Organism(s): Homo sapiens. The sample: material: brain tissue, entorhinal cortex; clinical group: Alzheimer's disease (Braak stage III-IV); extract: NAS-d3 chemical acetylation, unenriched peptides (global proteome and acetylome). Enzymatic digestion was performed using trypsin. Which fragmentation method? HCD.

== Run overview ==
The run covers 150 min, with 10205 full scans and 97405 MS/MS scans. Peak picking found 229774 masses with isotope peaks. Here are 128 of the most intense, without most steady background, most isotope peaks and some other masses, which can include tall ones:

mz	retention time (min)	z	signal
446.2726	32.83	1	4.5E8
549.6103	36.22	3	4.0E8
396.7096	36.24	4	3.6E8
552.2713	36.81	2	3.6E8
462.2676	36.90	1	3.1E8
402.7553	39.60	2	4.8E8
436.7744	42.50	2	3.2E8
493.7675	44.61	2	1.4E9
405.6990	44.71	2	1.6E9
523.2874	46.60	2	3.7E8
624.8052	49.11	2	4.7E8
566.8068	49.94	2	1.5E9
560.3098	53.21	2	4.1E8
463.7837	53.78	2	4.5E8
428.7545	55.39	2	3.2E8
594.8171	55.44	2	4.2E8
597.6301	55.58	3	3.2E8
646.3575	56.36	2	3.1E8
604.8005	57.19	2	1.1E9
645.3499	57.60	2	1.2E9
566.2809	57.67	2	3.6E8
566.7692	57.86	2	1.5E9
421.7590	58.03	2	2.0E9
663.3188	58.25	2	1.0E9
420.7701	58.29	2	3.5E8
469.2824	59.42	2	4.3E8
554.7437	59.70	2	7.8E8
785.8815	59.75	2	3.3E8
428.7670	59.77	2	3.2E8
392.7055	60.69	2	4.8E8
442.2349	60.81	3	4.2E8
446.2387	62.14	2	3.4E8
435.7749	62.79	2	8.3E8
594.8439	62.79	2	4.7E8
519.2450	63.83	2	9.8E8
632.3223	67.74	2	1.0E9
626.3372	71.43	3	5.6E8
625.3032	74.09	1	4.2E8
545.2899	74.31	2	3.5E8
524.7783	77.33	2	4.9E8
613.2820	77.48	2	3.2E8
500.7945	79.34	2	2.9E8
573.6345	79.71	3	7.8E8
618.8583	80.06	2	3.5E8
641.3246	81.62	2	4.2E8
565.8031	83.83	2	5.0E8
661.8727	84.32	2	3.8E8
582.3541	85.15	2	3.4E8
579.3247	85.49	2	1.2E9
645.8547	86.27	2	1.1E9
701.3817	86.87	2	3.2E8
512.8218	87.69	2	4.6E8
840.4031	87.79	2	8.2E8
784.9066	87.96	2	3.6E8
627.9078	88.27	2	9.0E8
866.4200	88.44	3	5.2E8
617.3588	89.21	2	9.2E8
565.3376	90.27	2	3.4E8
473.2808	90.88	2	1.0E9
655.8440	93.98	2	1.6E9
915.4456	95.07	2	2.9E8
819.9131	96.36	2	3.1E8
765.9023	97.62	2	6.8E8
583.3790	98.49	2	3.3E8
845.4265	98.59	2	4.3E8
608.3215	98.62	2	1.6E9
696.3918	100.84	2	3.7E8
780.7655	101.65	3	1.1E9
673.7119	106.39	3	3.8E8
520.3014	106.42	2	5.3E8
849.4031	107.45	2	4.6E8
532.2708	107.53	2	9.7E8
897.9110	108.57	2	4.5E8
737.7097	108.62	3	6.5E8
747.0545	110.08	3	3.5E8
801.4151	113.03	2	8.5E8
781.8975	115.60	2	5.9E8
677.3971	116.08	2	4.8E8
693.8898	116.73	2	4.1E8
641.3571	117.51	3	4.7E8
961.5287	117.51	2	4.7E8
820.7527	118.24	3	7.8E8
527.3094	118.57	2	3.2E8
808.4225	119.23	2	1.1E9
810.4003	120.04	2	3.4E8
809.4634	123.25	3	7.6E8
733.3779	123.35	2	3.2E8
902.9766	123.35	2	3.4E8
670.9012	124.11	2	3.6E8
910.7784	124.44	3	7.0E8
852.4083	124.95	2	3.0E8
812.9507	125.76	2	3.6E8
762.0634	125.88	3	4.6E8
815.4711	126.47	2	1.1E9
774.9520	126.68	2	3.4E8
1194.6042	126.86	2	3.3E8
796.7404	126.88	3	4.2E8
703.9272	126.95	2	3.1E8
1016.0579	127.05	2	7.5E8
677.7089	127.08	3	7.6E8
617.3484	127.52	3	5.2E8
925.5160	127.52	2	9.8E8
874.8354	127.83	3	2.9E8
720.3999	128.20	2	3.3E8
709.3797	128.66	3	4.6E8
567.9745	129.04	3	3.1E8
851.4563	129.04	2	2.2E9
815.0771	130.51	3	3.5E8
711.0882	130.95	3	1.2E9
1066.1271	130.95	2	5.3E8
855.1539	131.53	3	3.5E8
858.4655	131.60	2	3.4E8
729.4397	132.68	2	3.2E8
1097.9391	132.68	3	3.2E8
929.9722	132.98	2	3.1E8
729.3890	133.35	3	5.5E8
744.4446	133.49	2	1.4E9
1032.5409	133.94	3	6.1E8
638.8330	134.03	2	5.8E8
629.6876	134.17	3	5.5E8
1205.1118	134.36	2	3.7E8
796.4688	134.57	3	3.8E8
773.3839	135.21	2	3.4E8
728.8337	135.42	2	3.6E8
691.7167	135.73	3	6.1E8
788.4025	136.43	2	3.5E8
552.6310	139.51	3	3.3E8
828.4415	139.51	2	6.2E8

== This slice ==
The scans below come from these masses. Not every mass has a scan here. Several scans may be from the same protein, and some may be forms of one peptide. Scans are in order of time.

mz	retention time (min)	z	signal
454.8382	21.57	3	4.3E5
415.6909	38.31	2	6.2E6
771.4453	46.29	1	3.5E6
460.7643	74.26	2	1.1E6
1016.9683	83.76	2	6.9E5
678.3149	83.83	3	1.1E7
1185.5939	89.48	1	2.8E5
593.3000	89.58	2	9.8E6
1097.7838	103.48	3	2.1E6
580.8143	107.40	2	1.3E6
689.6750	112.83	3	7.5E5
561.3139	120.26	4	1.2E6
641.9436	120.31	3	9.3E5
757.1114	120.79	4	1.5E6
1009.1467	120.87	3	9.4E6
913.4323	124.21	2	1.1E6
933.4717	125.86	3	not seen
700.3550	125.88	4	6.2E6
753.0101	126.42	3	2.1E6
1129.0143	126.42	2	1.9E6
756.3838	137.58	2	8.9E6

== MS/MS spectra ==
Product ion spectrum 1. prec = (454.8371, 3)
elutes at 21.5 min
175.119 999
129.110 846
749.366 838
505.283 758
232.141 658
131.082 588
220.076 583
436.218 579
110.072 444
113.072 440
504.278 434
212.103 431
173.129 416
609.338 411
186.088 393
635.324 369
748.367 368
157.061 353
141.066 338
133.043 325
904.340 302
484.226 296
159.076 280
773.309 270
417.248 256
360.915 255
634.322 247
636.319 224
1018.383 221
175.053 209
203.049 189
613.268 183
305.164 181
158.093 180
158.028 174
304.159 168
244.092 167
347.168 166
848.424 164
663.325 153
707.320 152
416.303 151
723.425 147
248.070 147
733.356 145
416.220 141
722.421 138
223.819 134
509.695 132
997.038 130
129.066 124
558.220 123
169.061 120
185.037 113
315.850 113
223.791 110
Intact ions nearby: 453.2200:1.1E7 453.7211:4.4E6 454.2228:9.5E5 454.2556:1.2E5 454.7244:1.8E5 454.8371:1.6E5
Top candidate: C(cam)SPNMC(cam)EHDGR
Confidence in the match: 0.99
Also possible: -
Matched peaks:
H immonium	110.07
a1	133.04
y1-NH3	158.09
y1	175.12
a2	220.08
y2	232.14
b2	248.07
y3	347.17
y4	484.23
y8 2+	509.70
y9 2+	558.22
y5	613.27
y6	773.31
y7	904.34
y8	1018.38

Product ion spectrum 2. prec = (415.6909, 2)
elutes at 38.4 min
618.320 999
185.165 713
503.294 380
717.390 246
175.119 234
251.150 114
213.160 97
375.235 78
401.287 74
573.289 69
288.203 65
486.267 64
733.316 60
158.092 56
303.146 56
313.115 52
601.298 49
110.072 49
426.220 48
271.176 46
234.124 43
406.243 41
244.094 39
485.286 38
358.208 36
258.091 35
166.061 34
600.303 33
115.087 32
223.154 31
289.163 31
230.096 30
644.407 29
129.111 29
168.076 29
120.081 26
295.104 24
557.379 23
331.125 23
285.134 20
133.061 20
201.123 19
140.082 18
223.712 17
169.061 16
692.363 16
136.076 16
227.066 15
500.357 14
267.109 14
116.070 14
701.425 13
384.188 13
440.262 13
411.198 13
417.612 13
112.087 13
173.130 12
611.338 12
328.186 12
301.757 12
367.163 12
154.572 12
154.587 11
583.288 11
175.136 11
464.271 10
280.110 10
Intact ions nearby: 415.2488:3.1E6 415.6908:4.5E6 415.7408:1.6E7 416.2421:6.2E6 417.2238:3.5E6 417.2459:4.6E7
Top candidate: PC(cam)FHGGR
Confidence in the match: 0.75
Also possible: -
Matched peaks:
H immonium	110.07
R-NH3 immonium	112.09
F immonium	120.08
y1-NH3	158.09
y1	175.12
a2	230.10
b2	258.09
y3	289.16
y6 2+	367.16
y4	426.22
y5	573.29
y6	733.32

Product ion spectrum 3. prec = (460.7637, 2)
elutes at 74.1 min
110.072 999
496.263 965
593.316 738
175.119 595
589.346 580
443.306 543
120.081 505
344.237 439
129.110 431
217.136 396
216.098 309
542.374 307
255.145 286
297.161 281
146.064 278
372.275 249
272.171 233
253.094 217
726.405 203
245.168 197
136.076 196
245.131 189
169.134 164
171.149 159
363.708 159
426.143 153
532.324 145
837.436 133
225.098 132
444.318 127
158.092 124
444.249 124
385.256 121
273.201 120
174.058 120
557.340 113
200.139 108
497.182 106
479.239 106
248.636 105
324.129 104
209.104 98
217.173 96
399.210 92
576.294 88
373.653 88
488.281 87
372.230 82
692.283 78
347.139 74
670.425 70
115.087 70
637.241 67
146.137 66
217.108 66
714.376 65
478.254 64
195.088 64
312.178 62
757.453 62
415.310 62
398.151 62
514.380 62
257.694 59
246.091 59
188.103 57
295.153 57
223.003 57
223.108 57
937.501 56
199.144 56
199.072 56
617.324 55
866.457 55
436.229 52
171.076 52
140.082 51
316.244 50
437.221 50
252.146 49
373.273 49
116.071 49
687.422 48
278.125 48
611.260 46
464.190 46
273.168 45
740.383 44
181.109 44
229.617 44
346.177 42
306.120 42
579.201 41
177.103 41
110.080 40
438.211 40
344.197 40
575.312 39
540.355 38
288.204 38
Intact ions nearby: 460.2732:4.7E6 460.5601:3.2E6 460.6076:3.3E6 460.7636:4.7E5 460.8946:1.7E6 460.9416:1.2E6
Top candidate: YSLLTAPR
Confidence in the match: 0.90
Also possible: -
Matched peaks:
Y immonium	136.08
y1-NH3	158.09
y1	175.12
a2	223.11
y2-NH3	255.15
y2	272.17
b3-H2O	346.18
y4	444.25
y5	557.34
y6	670.43
y7	757.45

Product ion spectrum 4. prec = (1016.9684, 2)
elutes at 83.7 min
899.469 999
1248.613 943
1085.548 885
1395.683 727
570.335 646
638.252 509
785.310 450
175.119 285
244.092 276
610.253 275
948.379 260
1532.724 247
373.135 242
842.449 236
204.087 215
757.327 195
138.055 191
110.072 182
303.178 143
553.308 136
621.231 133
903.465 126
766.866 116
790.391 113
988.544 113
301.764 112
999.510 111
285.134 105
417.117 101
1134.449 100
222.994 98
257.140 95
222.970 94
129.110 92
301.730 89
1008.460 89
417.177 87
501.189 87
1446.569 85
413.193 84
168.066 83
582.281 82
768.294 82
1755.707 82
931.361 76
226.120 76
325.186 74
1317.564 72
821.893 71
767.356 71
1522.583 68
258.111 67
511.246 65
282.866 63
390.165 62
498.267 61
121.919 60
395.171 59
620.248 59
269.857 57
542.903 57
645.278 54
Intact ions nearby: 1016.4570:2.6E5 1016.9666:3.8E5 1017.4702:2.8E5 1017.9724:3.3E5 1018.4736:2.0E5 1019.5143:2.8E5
Top candidate: NEEQHFYWGGSQPGIQR
Confidence in the match: 0.99
Also possible: -
Matched peaks:
H immonium	110.07
y1	175.12
int(QP)	226.12
b2	244.09
int(HF-CO)	257.14
int(EQ)	258.11
int(HF)	285.13
y2	303.18
b3	373.14
int(QHF)	413.19
b4	501.19
y5-NH3	553.31
y5	570.34
a5	610.25
b5-H2O	620.25
b5-NH3	621.23
b5	638.25
a6	757.33
y13 2+	766.87
b6-NH3	768.29
b6	785.31
y14-H2O 2+	821.89
y8	842.45
y9	899.47
b7-NH3	931.36
b7	948.38
precursor-NH3 2+	1008.46
y10	1085.55
b8	1134.45
y11	1248.61
y12	1395.68
b12-NH3	1446.57
y13	1532.72

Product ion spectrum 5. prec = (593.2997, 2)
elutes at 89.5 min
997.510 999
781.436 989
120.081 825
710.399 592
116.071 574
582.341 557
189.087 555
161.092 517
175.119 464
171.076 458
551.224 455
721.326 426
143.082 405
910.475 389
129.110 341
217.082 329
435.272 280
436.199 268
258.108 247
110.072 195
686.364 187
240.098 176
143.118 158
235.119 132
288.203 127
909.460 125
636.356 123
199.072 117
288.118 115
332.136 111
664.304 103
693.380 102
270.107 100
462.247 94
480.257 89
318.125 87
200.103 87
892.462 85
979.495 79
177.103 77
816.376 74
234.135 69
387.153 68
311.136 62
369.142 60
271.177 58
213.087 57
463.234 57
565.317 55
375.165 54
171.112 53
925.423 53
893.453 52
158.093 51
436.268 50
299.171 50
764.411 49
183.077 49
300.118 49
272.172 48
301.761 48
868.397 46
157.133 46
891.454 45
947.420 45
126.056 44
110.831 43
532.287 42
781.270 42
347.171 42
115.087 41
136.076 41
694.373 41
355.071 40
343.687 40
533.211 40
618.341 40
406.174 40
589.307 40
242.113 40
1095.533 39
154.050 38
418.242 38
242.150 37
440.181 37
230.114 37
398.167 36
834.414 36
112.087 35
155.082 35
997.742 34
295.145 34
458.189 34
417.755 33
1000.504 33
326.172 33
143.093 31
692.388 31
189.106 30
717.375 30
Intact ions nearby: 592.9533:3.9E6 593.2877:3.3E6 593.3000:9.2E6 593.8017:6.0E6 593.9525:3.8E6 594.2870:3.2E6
Top candidate: STSEAQFFLR
Confidence in the match: 0.99
Also possible: -
Matched peaks:
R-NH3 immonium	112.09
F immonium	120.08
y1-NH3	158.09
a2	161.09
b2-H2O	171.08
y1	175.12
b2	189.09
int(SE-H2O)	199.07
int(AQ)	200.10
int(SE)	217.08
b3-H2O	258.11
int(SEA-H2O)	270.11
y2-NH3	271.18
int(SEA)	288.12
y2	288.20
int(FF)	295.15
int(AQF)	347.17
b4-H2O	387.15
y3-NH3	418.24
y3	435.27
b5-H2O	458.19
y4-NH3	565.32
y4	582.34
y5	710.40
y6-NH3	764.41
y6	781.44
y7-H2O	892.46
y7-NH3	893.45
y7	910.48
y8-H2O	979.50
y8	997.51

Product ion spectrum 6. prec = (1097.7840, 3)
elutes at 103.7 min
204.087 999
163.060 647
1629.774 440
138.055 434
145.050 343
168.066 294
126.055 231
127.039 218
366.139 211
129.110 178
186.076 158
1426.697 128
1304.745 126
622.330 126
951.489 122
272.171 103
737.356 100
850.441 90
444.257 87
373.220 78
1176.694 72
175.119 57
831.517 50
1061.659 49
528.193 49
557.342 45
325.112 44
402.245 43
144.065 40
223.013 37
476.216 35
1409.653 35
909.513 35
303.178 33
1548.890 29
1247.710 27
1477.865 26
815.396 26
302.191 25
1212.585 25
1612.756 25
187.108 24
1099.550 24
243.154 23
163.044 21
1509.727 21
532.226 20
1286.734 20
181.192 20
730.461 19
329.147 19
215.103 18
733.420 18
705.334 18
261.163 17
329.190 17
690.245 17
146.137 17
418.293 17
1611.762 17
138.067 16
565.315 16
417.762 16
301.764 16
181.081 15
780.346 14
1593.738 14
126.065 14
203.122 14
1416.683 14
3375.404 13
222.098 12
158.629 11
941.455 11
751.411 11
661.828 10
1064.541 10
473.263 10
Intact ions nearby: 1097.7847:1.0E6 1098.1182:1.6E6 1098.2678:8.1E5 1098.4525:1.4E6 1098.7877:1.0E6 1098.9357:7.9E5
Top candidate: DVN(HexNAc2Hex9)FTLDGYVQR
Confidence in the match: 0.90
Also possible: -
Matched peaks:
HexNAc fragment	138.06
HexNAc fragment	144.07
HexNAc-2H2O	168.07
y1	175.12
HexNAc-H2O	186.08
a2	187.11
HexNAc	204.09
b2	215.10
y2	303.18
b3	329.15
HexHexNAc	366.14
y3	402.25
b4	476.22
Hex2HexNAc	528.19
y4	565.32
y5	622.33
y6	737.36
Y1 2+	815.40
y7	850.44
y8	951.49
Y0	1426.70
Y1	1629.77

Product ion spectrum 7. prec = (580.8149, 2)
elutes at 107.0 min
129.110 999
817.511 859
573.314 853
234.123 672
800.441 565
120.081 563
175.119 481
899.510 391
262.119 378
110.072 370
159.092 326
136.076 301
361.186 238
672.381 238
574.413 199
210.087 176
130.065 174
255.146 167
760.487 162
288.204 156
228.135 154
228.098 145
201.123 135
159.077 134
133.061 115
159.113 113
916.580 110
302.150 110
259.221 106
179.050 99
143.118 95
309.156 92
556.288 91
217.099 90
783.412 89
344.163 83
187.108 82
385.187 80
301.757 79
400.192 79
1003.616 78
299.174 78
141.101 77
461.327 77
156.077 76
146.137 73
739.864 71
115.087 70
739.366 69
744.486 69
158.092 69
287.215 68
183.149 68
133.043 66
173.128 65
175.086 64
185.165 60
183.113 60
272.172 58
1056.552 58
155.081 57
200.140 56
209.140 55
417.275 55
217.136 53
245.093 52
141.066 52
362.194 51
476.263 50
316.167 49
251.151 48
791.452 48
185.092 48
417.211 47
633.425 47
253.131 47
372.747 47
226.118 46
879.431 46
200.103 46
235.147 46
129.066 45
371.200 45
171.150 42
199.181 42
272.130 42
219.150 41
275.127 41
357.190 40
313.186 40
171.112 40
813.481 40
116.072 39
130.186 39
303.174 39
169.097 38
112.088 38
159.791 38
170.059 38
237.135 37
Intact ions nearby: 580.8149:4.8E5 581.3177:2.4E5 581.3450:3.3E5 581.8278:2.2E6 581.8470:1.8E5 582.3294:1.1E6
Top candidate: NFVQVPGFPR
Confidence in the match: 0.99
Also possible: -
Matched peaks:
R-NH3 immonium	112.09
F immonium	120.08
y1-NH3	158.09
y1	175.12
a2	234.12
b2-NH3	245.09
y2-NH3	255.15
b2	262.12
y2	272.17
int(PGF)	302.15
b3-NH3	344.16
b3	361.19
y4	476.26
y5-NH3	556.29
y5	573.31
y6	672.38
y7-NH3	783.41
y7	800.44
y8	899.51

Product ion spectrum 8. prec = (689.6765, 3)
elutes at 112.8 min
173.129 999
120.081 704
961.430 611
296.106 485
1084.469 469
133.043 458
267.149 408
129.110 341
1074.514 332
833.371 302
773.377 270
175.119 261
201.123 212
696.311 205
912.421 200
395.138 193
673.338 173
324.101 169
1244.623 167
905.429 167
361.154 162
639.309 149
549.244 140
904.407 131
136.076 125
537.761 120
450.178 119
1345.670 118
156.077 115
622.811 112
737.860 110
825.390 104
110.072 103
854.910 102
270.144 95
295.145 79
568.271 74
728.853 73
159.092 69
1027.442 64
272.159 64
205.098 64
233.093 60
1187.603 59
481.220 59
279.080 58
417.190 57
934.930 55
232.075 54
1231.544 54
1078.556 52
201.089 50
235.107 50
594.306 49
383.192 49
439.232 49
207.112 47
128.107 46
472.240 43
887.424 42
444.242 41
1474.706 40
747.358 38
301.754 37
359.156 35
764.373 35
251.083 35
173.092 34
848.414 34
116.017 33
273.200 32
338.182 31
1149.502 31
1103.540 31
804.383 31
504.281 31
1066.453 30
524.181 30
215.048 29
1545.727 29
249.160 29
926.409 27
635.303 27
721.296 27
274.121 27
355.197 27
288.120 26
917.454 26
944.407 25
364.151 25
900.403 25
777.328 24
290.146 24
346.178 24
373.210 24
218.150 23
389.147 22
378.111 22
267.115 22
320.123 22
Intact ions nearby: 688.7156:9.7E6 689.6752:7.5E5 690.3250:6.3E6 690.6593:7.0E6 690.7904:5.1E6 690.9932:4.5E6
Top candidate: unknown

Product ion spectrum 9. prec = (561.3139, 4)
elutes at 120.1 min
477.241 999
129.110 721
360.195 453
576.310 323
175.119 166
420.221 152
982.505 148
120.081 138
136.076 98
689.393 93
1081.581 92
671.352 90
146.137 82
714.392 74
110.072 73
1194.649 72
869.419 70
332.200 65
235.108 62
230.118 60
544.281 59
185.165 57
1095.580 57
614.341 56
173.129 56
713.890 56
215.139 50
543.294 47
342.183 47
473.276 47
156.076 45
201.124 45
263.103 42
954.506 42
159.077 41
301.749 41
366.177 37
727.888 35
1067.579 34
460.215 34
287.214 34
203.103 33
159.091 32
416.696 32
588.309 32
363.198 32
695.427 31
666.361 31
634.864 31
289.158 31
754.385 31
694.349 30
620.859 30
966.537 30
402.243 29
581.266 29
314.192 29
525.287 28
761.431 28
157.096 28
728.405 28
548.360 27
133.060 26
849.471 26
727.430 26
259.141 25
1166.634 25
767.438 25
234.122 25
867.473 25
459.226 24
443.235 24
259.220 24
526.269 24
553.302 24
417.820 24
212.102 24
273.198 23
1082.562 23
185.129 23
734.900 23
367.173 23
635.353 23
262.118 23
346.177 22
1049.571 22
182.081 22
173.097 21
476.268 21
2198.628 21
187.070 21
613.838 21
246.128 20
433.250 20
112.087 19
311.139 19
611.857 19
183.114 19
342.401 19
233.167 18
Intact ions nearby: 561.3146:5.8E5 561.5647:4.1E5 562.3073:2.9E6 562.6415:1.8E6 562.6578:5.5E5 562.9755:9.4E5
Top candidate: not identified

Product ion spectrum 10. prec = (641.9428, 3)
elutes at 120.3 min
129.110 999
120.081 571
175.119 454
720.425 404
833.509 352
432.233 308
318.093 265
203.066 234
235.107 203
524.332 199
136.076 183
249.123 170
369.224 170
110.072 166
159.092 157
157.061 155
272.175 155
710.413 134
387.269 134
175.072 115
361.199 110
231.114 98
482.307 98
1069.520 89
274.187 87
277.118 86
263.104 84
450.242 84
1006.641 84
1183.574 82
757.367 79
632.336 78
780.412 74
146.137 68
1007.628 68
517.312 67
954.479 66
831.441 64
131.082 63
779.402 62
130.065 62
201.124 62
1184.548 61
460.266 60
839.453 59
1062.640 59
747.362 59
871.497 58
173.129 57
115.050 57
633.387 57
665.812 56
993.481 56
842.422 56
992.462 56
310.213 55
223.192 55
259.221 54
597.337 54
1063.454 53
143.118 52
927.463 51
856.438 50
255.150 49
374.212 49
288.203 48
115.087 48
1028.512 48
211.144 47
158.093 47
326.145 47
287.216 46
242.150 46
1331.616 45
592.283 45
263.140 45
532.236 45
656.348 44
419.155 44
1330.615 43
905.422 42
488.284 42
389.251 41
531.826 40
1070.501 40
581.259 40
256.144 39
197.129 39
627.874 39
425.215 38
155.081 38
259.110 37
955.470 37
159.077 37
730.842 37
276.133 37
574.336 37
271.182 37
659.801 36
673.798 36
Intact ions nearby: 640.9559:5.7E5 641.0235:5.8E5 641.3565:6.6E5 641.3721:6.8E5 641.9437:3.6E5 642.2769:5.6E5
Top candidate: SDDFEFNDDEWHLVR
Confidence in the match: 0.99
Also possible: -
Matched peaks:
H immonium	110.07
F immonium	120.08
y1-NH3	158.09
W immonium	159.09
a2	175.07
y1	175.12
b2	203.07
y2	274.19
b3	318.09
y3	387.27
y4	524.33
y9 2+	592.28
y10 2+	665.81
y5	710.41
y6	839.45
y7	954.48
y10	1330.62
y10 13C	1331.62

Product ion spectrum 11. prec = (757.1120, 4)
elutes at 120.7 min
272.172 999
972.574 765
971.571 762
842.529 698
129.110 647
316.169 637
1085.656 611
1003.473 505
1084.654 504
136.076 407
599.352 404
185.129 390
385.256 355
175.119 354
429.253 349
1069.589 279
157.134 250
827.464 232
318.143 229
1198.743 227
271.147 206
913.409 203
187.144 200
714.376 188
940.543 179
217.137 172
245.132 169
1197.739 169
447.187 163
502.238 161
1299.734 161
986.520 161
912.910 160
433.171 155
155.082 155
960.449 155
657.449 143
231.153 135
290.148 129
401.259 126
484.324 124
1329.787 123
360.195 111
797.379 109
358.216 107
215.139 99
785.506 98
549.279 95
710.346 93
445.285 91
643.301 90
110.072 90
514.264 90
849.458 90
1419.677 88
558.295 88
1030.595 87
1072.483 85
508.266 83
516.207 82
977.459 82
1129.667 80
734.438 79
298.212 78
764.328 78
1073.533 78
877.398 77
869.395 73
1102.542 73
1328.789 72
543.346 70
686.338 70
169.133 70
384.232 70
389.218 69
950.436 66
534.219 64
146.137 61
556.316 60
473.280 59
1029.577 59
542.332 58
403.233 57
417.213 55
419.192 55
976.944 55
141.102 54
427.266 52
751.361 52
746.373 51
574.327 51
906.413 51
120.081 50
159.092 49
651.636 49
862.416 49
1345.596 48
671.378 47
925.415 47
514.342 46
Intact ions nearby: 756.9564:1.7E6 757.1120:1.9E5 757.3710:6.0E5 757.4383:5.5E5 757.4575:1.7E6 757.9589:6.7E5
Top candidate: PVPGYEPGYIPGYDTPGYVPGYHGPGYR
Confidence in the match: 0.90
Also possible: -
Matched peaks:
H immonium	110.07
Y immonium	136.08
a2	169.13
y1	175.12
y9 2+	502.24
b5	514.26
y5	549.28
b6	643.30
y18 3+	651.64
y6	686.34
y13 2+	710.35
b8	797.38
y8	906.41
b9	960.45
y18 2+	976.94
y9	1003.47
b10	1073.53
y10	1102.54
y13	1419.68

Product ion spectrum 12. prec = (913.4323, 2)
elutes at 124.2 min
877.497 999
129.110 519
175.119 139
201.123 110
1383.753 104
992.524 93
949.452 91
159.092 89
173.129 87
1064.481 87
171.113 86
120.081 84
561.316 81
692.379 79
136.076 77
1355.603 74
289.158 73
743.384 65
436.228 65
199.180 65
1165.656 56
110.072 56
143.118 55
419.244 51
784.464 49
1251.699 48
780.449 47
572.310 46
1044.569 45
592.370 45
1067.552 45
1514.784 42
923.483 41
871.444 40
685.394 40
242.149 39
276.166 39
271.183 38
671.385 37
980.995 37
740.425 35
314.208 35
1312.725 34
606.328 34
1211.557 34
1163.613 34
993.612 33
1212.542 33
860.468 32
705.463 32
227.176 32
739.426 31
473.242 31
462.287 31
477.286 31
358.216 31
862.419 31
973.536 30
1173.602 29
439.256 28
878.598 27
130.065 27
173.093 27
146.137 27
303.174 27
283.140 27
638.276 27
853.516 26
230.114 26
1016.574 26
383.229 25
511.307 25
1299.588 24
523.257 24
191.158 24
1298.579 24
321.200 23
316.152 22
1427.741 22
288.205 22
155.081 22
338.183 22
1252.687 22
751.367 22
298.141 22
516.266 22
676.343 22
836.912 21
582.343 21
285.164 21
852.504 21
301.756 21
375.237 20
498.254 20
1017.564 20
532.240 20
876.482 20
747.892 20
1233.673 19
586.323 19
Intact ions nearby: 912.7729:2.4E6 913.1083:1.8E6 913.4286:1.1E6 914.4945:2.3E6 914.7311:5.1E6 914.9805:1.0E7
Top candidate: AVATQGSFN(deam)SWDWVTR
Confidence in the match: 0.99
Also possible: -
Matched peaks:
F immonium	120.08
a2	143.12
W immonium	159.09
b2	171.11
y1	175.12
b3	242.15
y2	276.17
y3	375.24
y4	561.32
y5	676.34
y6	862.42
y7	949.45
y8	1064.48
y9	1211.56
y10	1298.58
y10 13C	1299.59
y11	1355.60

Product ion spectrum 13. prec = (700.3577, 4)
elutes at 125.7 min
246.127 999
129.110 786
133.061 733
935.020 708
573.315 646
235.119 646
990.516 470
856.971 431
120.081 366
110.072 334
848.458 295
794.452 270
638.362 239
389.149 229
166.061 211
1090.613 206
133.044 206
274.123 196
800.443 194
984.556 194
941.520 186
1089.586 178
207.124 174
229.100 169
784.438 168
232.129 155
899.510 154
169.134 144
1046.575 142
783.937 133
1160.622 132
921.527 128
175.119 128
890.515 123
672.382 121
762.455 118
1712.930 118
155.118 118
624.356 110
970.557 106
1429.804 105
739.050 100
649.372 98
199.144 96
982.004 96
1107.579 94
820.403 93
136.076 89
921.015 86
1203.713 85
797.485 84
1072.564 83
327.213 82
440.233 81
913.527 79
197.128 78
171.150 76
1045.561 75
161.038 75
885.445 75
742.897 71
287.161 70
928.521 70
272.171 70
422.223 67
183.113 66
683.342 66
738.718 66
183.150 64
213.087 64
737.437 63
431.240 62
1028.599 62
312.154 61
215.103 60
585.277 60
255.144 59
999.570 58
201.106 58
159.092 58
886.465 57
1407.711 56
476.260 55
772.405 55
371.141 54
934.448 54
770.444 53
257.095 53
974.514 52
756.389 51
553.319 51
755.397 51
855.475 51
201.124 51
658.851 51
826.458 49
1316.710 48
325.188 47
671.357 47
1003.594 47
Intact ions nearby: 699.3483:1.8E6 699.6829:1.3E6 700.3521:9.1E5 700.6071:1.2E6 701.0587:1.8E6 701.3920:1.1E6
Compared with scan 7, this peptide measures about 1637.79 Da heavier. The peaks in common include scan 7's y1, y2, y4, y5, y6, y7 and y8.
Top candidate: C(cam)LDPVPHPINFGGPHNFVQVPGFPR
Confidence in the match: 0.99
Also possible: -
Matched peaks:
H immonium	110.07
F immonium	120.08
a1	133.04
y1	175.12
a2	246.13
y2-NH3	255.14
y2	272.17
b2	274.12
y5 2+	287.16
int(DPV)	312.15
int(PIN)	325.19
b3-H2O	371.14
b3	389.15
int(PVPH)	431.24
y4	476.26
y5	573.32
b5	585.28
y6	672.38
y20 3+	738.72
y20 3+ 13C	739.05
y7	800.44
y16 2+	885.45
y8	899.51
y18-NH3 2+	982.00
y18 2+	990.52
y9	1046.58
y20 2+	1107.58
y10	1160.62

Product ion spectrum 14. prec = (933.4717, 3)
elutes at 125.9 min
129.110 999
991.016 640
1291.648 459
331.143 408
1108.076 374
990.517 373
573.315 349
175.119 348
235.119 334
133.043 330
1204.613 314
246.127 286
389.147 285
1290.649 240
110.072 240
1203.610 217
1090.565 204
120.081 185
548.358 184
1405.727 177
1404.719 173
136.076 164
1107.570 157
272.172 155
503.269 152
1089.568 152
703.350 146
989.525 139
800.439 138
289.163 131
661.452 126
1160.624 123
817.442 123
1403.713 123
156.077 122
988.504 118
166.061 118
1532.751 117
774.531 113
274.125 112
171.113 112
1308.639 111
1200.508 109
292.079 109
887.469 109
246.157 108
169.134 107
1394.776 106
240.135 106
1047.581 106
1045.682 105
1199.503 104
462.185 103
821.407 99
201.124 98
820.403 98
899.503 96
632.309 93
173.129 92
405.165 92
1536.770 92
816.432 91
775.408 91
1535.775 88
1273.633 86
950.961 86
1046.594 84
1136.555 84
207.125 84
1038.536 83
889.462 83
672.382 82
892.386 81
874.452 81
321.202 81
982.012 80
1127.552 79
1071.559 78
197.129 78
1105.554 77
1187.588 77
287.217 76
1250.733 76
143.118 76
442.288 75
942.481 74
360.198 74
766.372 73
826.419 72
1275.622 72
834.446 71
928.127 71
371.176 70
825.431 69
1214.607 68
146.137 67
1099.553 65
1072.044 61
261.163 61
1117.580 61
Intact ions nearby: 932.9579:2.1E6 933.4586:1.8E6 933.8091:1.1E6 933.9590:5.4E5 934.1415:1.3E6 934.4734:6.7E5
The same neutral mass as scan 13, at another charge and at about the same time. Recurring here: scan 13's y5, y6, y7, y8, y9, y10, y18 2+ and y20 2+.
Top candidate: C(cam)LDPVPHPINFGGPHNFVQVPGFPR
Confidence in the match: 0.99
Also possible: -
Matched peaks:
H immonium	110.07
F immonium	120.08
a1	133.04
y1	175.12
a2	246.13
y2	272.17
b2	274.13
b3	389.15
y5	573.32
y6	672.38
y7	800.44
y8	899.50
y18-NH3 2+	982.01
y18 2+	990.52
y18 2+ 13C	991.02
y9	1046.59
y20 2+	1107.57
y20 2+ 13C	1108.08
y10	1160.62
b11	1290.65

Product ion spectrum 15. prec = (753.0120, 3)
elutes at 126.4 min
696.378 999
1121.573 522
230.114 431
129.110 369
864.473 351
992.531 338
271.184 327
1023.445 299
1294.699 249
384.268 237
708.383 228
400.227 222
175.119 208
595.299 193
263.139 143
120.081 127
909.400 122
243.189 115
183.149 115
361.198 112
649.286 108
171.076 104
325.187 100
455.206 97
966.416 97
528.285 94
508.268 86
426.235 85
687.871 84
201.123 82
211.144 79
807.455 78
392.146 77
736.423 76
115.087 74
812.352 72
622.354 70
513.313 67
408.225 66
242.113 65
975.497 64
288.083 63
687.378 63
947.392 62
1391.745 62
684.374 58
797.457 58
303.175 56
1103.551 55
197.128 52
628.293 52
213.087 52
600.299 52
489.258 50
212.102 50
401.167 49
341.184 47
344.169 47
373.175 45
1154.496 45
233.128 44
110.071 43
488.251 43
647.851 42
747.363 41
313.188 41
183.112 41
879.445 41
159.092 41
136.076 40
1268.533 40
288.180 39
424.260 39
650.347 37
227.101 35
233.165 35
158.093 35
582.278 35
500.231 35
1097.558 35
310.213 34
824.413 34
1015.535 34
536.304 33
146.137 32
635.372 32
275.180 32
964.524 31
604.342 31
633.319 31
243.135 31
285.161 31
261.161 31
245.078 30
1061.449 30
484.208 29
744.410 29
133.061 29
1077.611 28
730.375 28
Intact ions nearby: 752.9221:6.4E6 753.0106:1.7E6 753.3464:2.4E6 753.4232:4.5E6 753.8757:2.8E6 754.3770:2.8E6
Top candidate: TSAPSGVFLENMGGPYC(cam)QWR
Confidence in the match: 0.99
Also possible: -
Matched peaks:
F immonium	120.08
Y immonium	136.08
y1-NH3	158.09
W immonium	159.09
b2-H2O	171.08
y1	175.12
b3-H2O	242.11
y2-NH3	344.17
y2	361.20
y6 2+	455.21
y3	489.26
b7	600.30
y4	649.29
b8	747.36
y5	812.35
y6	909.40
y7	966.42
y8	1023.45
b11	1103.55
y9	1154.50
y10	1268.53

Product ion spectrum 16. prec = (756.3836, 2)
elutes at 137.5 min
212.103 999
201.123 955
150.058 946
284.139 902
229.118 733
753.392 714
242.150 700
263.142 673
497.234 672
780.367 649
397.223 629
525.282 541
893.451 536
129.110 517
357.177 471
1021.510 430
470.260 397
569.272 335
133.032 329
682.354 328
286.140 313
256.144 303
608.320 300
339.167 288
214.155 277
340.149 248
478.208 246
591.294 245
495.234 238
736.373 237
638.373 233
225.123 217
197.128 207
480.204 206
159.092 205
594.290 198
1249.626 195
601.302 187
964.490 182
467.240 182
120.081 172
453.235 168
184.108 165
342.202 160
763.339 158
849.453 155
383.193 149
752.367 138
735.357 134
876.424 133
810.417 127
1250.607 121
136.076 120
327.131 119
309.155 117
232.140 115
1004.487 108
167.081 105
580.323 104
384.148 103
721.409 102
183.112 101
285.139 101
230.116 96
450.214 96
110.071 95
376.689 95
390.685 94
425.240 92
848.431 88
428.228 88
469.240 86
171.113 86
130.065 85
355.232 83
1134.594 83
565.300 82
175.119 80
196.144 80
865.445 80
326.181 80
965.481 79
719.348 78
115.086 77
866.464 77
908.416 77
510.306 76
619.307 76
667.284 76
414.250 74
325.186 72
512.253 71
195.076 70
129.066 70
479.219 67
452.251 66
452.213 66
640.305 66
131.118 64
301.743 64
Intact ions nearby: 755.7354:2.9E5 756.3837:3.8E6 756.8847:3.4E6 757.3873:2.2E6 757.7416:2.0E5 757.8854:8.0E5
Top candidate: IGDPNPWLQIDLM
Confidence in the match: 0.99
Also possible: -
Matched peaks:
y1	150.06
W immonium	159.09
b2	171.11
y2	263.14
b3	286.14
int(PNP)	309.16
int(DPN)	327.13
int(IDL)	342.20
int(LQI)	355.23
int(QID)	357.18
b4	383.19
int(GDPN)	384.15
int(PWL)	397.22
int(WLQ)	428.23
a5	469.24
int(LQID)	470.26
b5-NH3	480.20
int(PNPW)	495.23
b5	497.23
int(PWLQ)	525.28
b6	594.29
y5-H2O	601.30
int(PNPWL)	608.32
y5	619.31
int(PNPWLQ)	736.37
a7	752.37
int(PWLQID)	753.39
b7-NH3	763.34
b7	780.37
b8-NH3	876.42
b8	893.45
b9-NH3	1004.49
b9	1021.51
b10	1134.59
b11	1249.63

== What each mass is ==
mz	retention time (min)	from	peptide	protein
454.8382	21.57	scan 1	C(cam)SPNMC(cam)EHDGR	CNTNAP1
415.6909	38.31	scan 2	PC(cam)FHGGR (uncertain)	CNTNAP1, if the peptide is right
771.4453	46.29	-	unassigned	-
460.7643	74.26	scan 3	YSLLTAPR	CNTNAP1
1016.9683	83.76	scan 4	NEEQHFYWGGSQPGIQR	CNTNAP1
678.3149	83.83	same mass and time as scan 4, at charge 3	NEEQHFYWGGSQPGIQR	CNTNAP1
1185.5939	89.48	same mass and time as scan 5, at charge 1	STSEAQFFLR	CNTNAP1
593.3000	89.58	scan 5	STSEAQFFLR	CNTNAP1
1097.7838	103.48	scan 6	DVN(HexNAc2Hex9)FTLDGYVQR	CNTNAP1
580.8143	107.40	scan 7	NFVQVPGFPR	CNTNAP1
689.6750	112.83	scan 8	unassigned	-
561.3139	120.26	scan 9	unassigned	-
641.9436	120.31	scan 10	SDDFEFNDDEWHLVR	CNTNAP1
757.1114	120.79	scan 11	PVPGYEPGYIPGYDTPGYVPGYHGPGYR	CNTNAP1
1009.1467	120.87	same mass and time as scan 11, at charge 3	PVPGYEPGYIPGYDTPGYVPGYHGPGYR	CNTNAP1
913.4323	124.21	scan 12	AVATQGSFN(deam)SWDWVTR	CNTNAP1
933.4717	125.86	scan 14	C(cam)LDPVPHPINFGGPHNFVQVPGFPR	CNTNAP1
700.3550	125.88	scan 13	C(cam)LDPVPHPINFGGPHNFVQVPGFPR	CNTNAP1
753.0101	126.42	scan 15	TSAPSGVFLENMGGPYC(cam)QWR	CNTNAP1
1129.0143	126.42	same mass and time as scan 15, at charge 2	TSAPSGVFLENMGGPYC(cam)QWR	CNTNAP1
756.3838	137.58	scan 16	IGDPNPWLQIDLM	CNTNAP1

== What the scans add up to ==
- Scans 1, 3, 4, 5, 6, 7, 10, 11, 12, 13, 14, 15 and 16: 12 peptides of Contactin-associated protein 1 (CNTNAP1, P78357). These scans cover residues 44-51, 65-77, 84-99, 274-285, 355-379, 544-554, 698-714, 765-774, 815-834, 865-879 and 1031-1058 of its 1384 residues. Scan 2 may belong here too.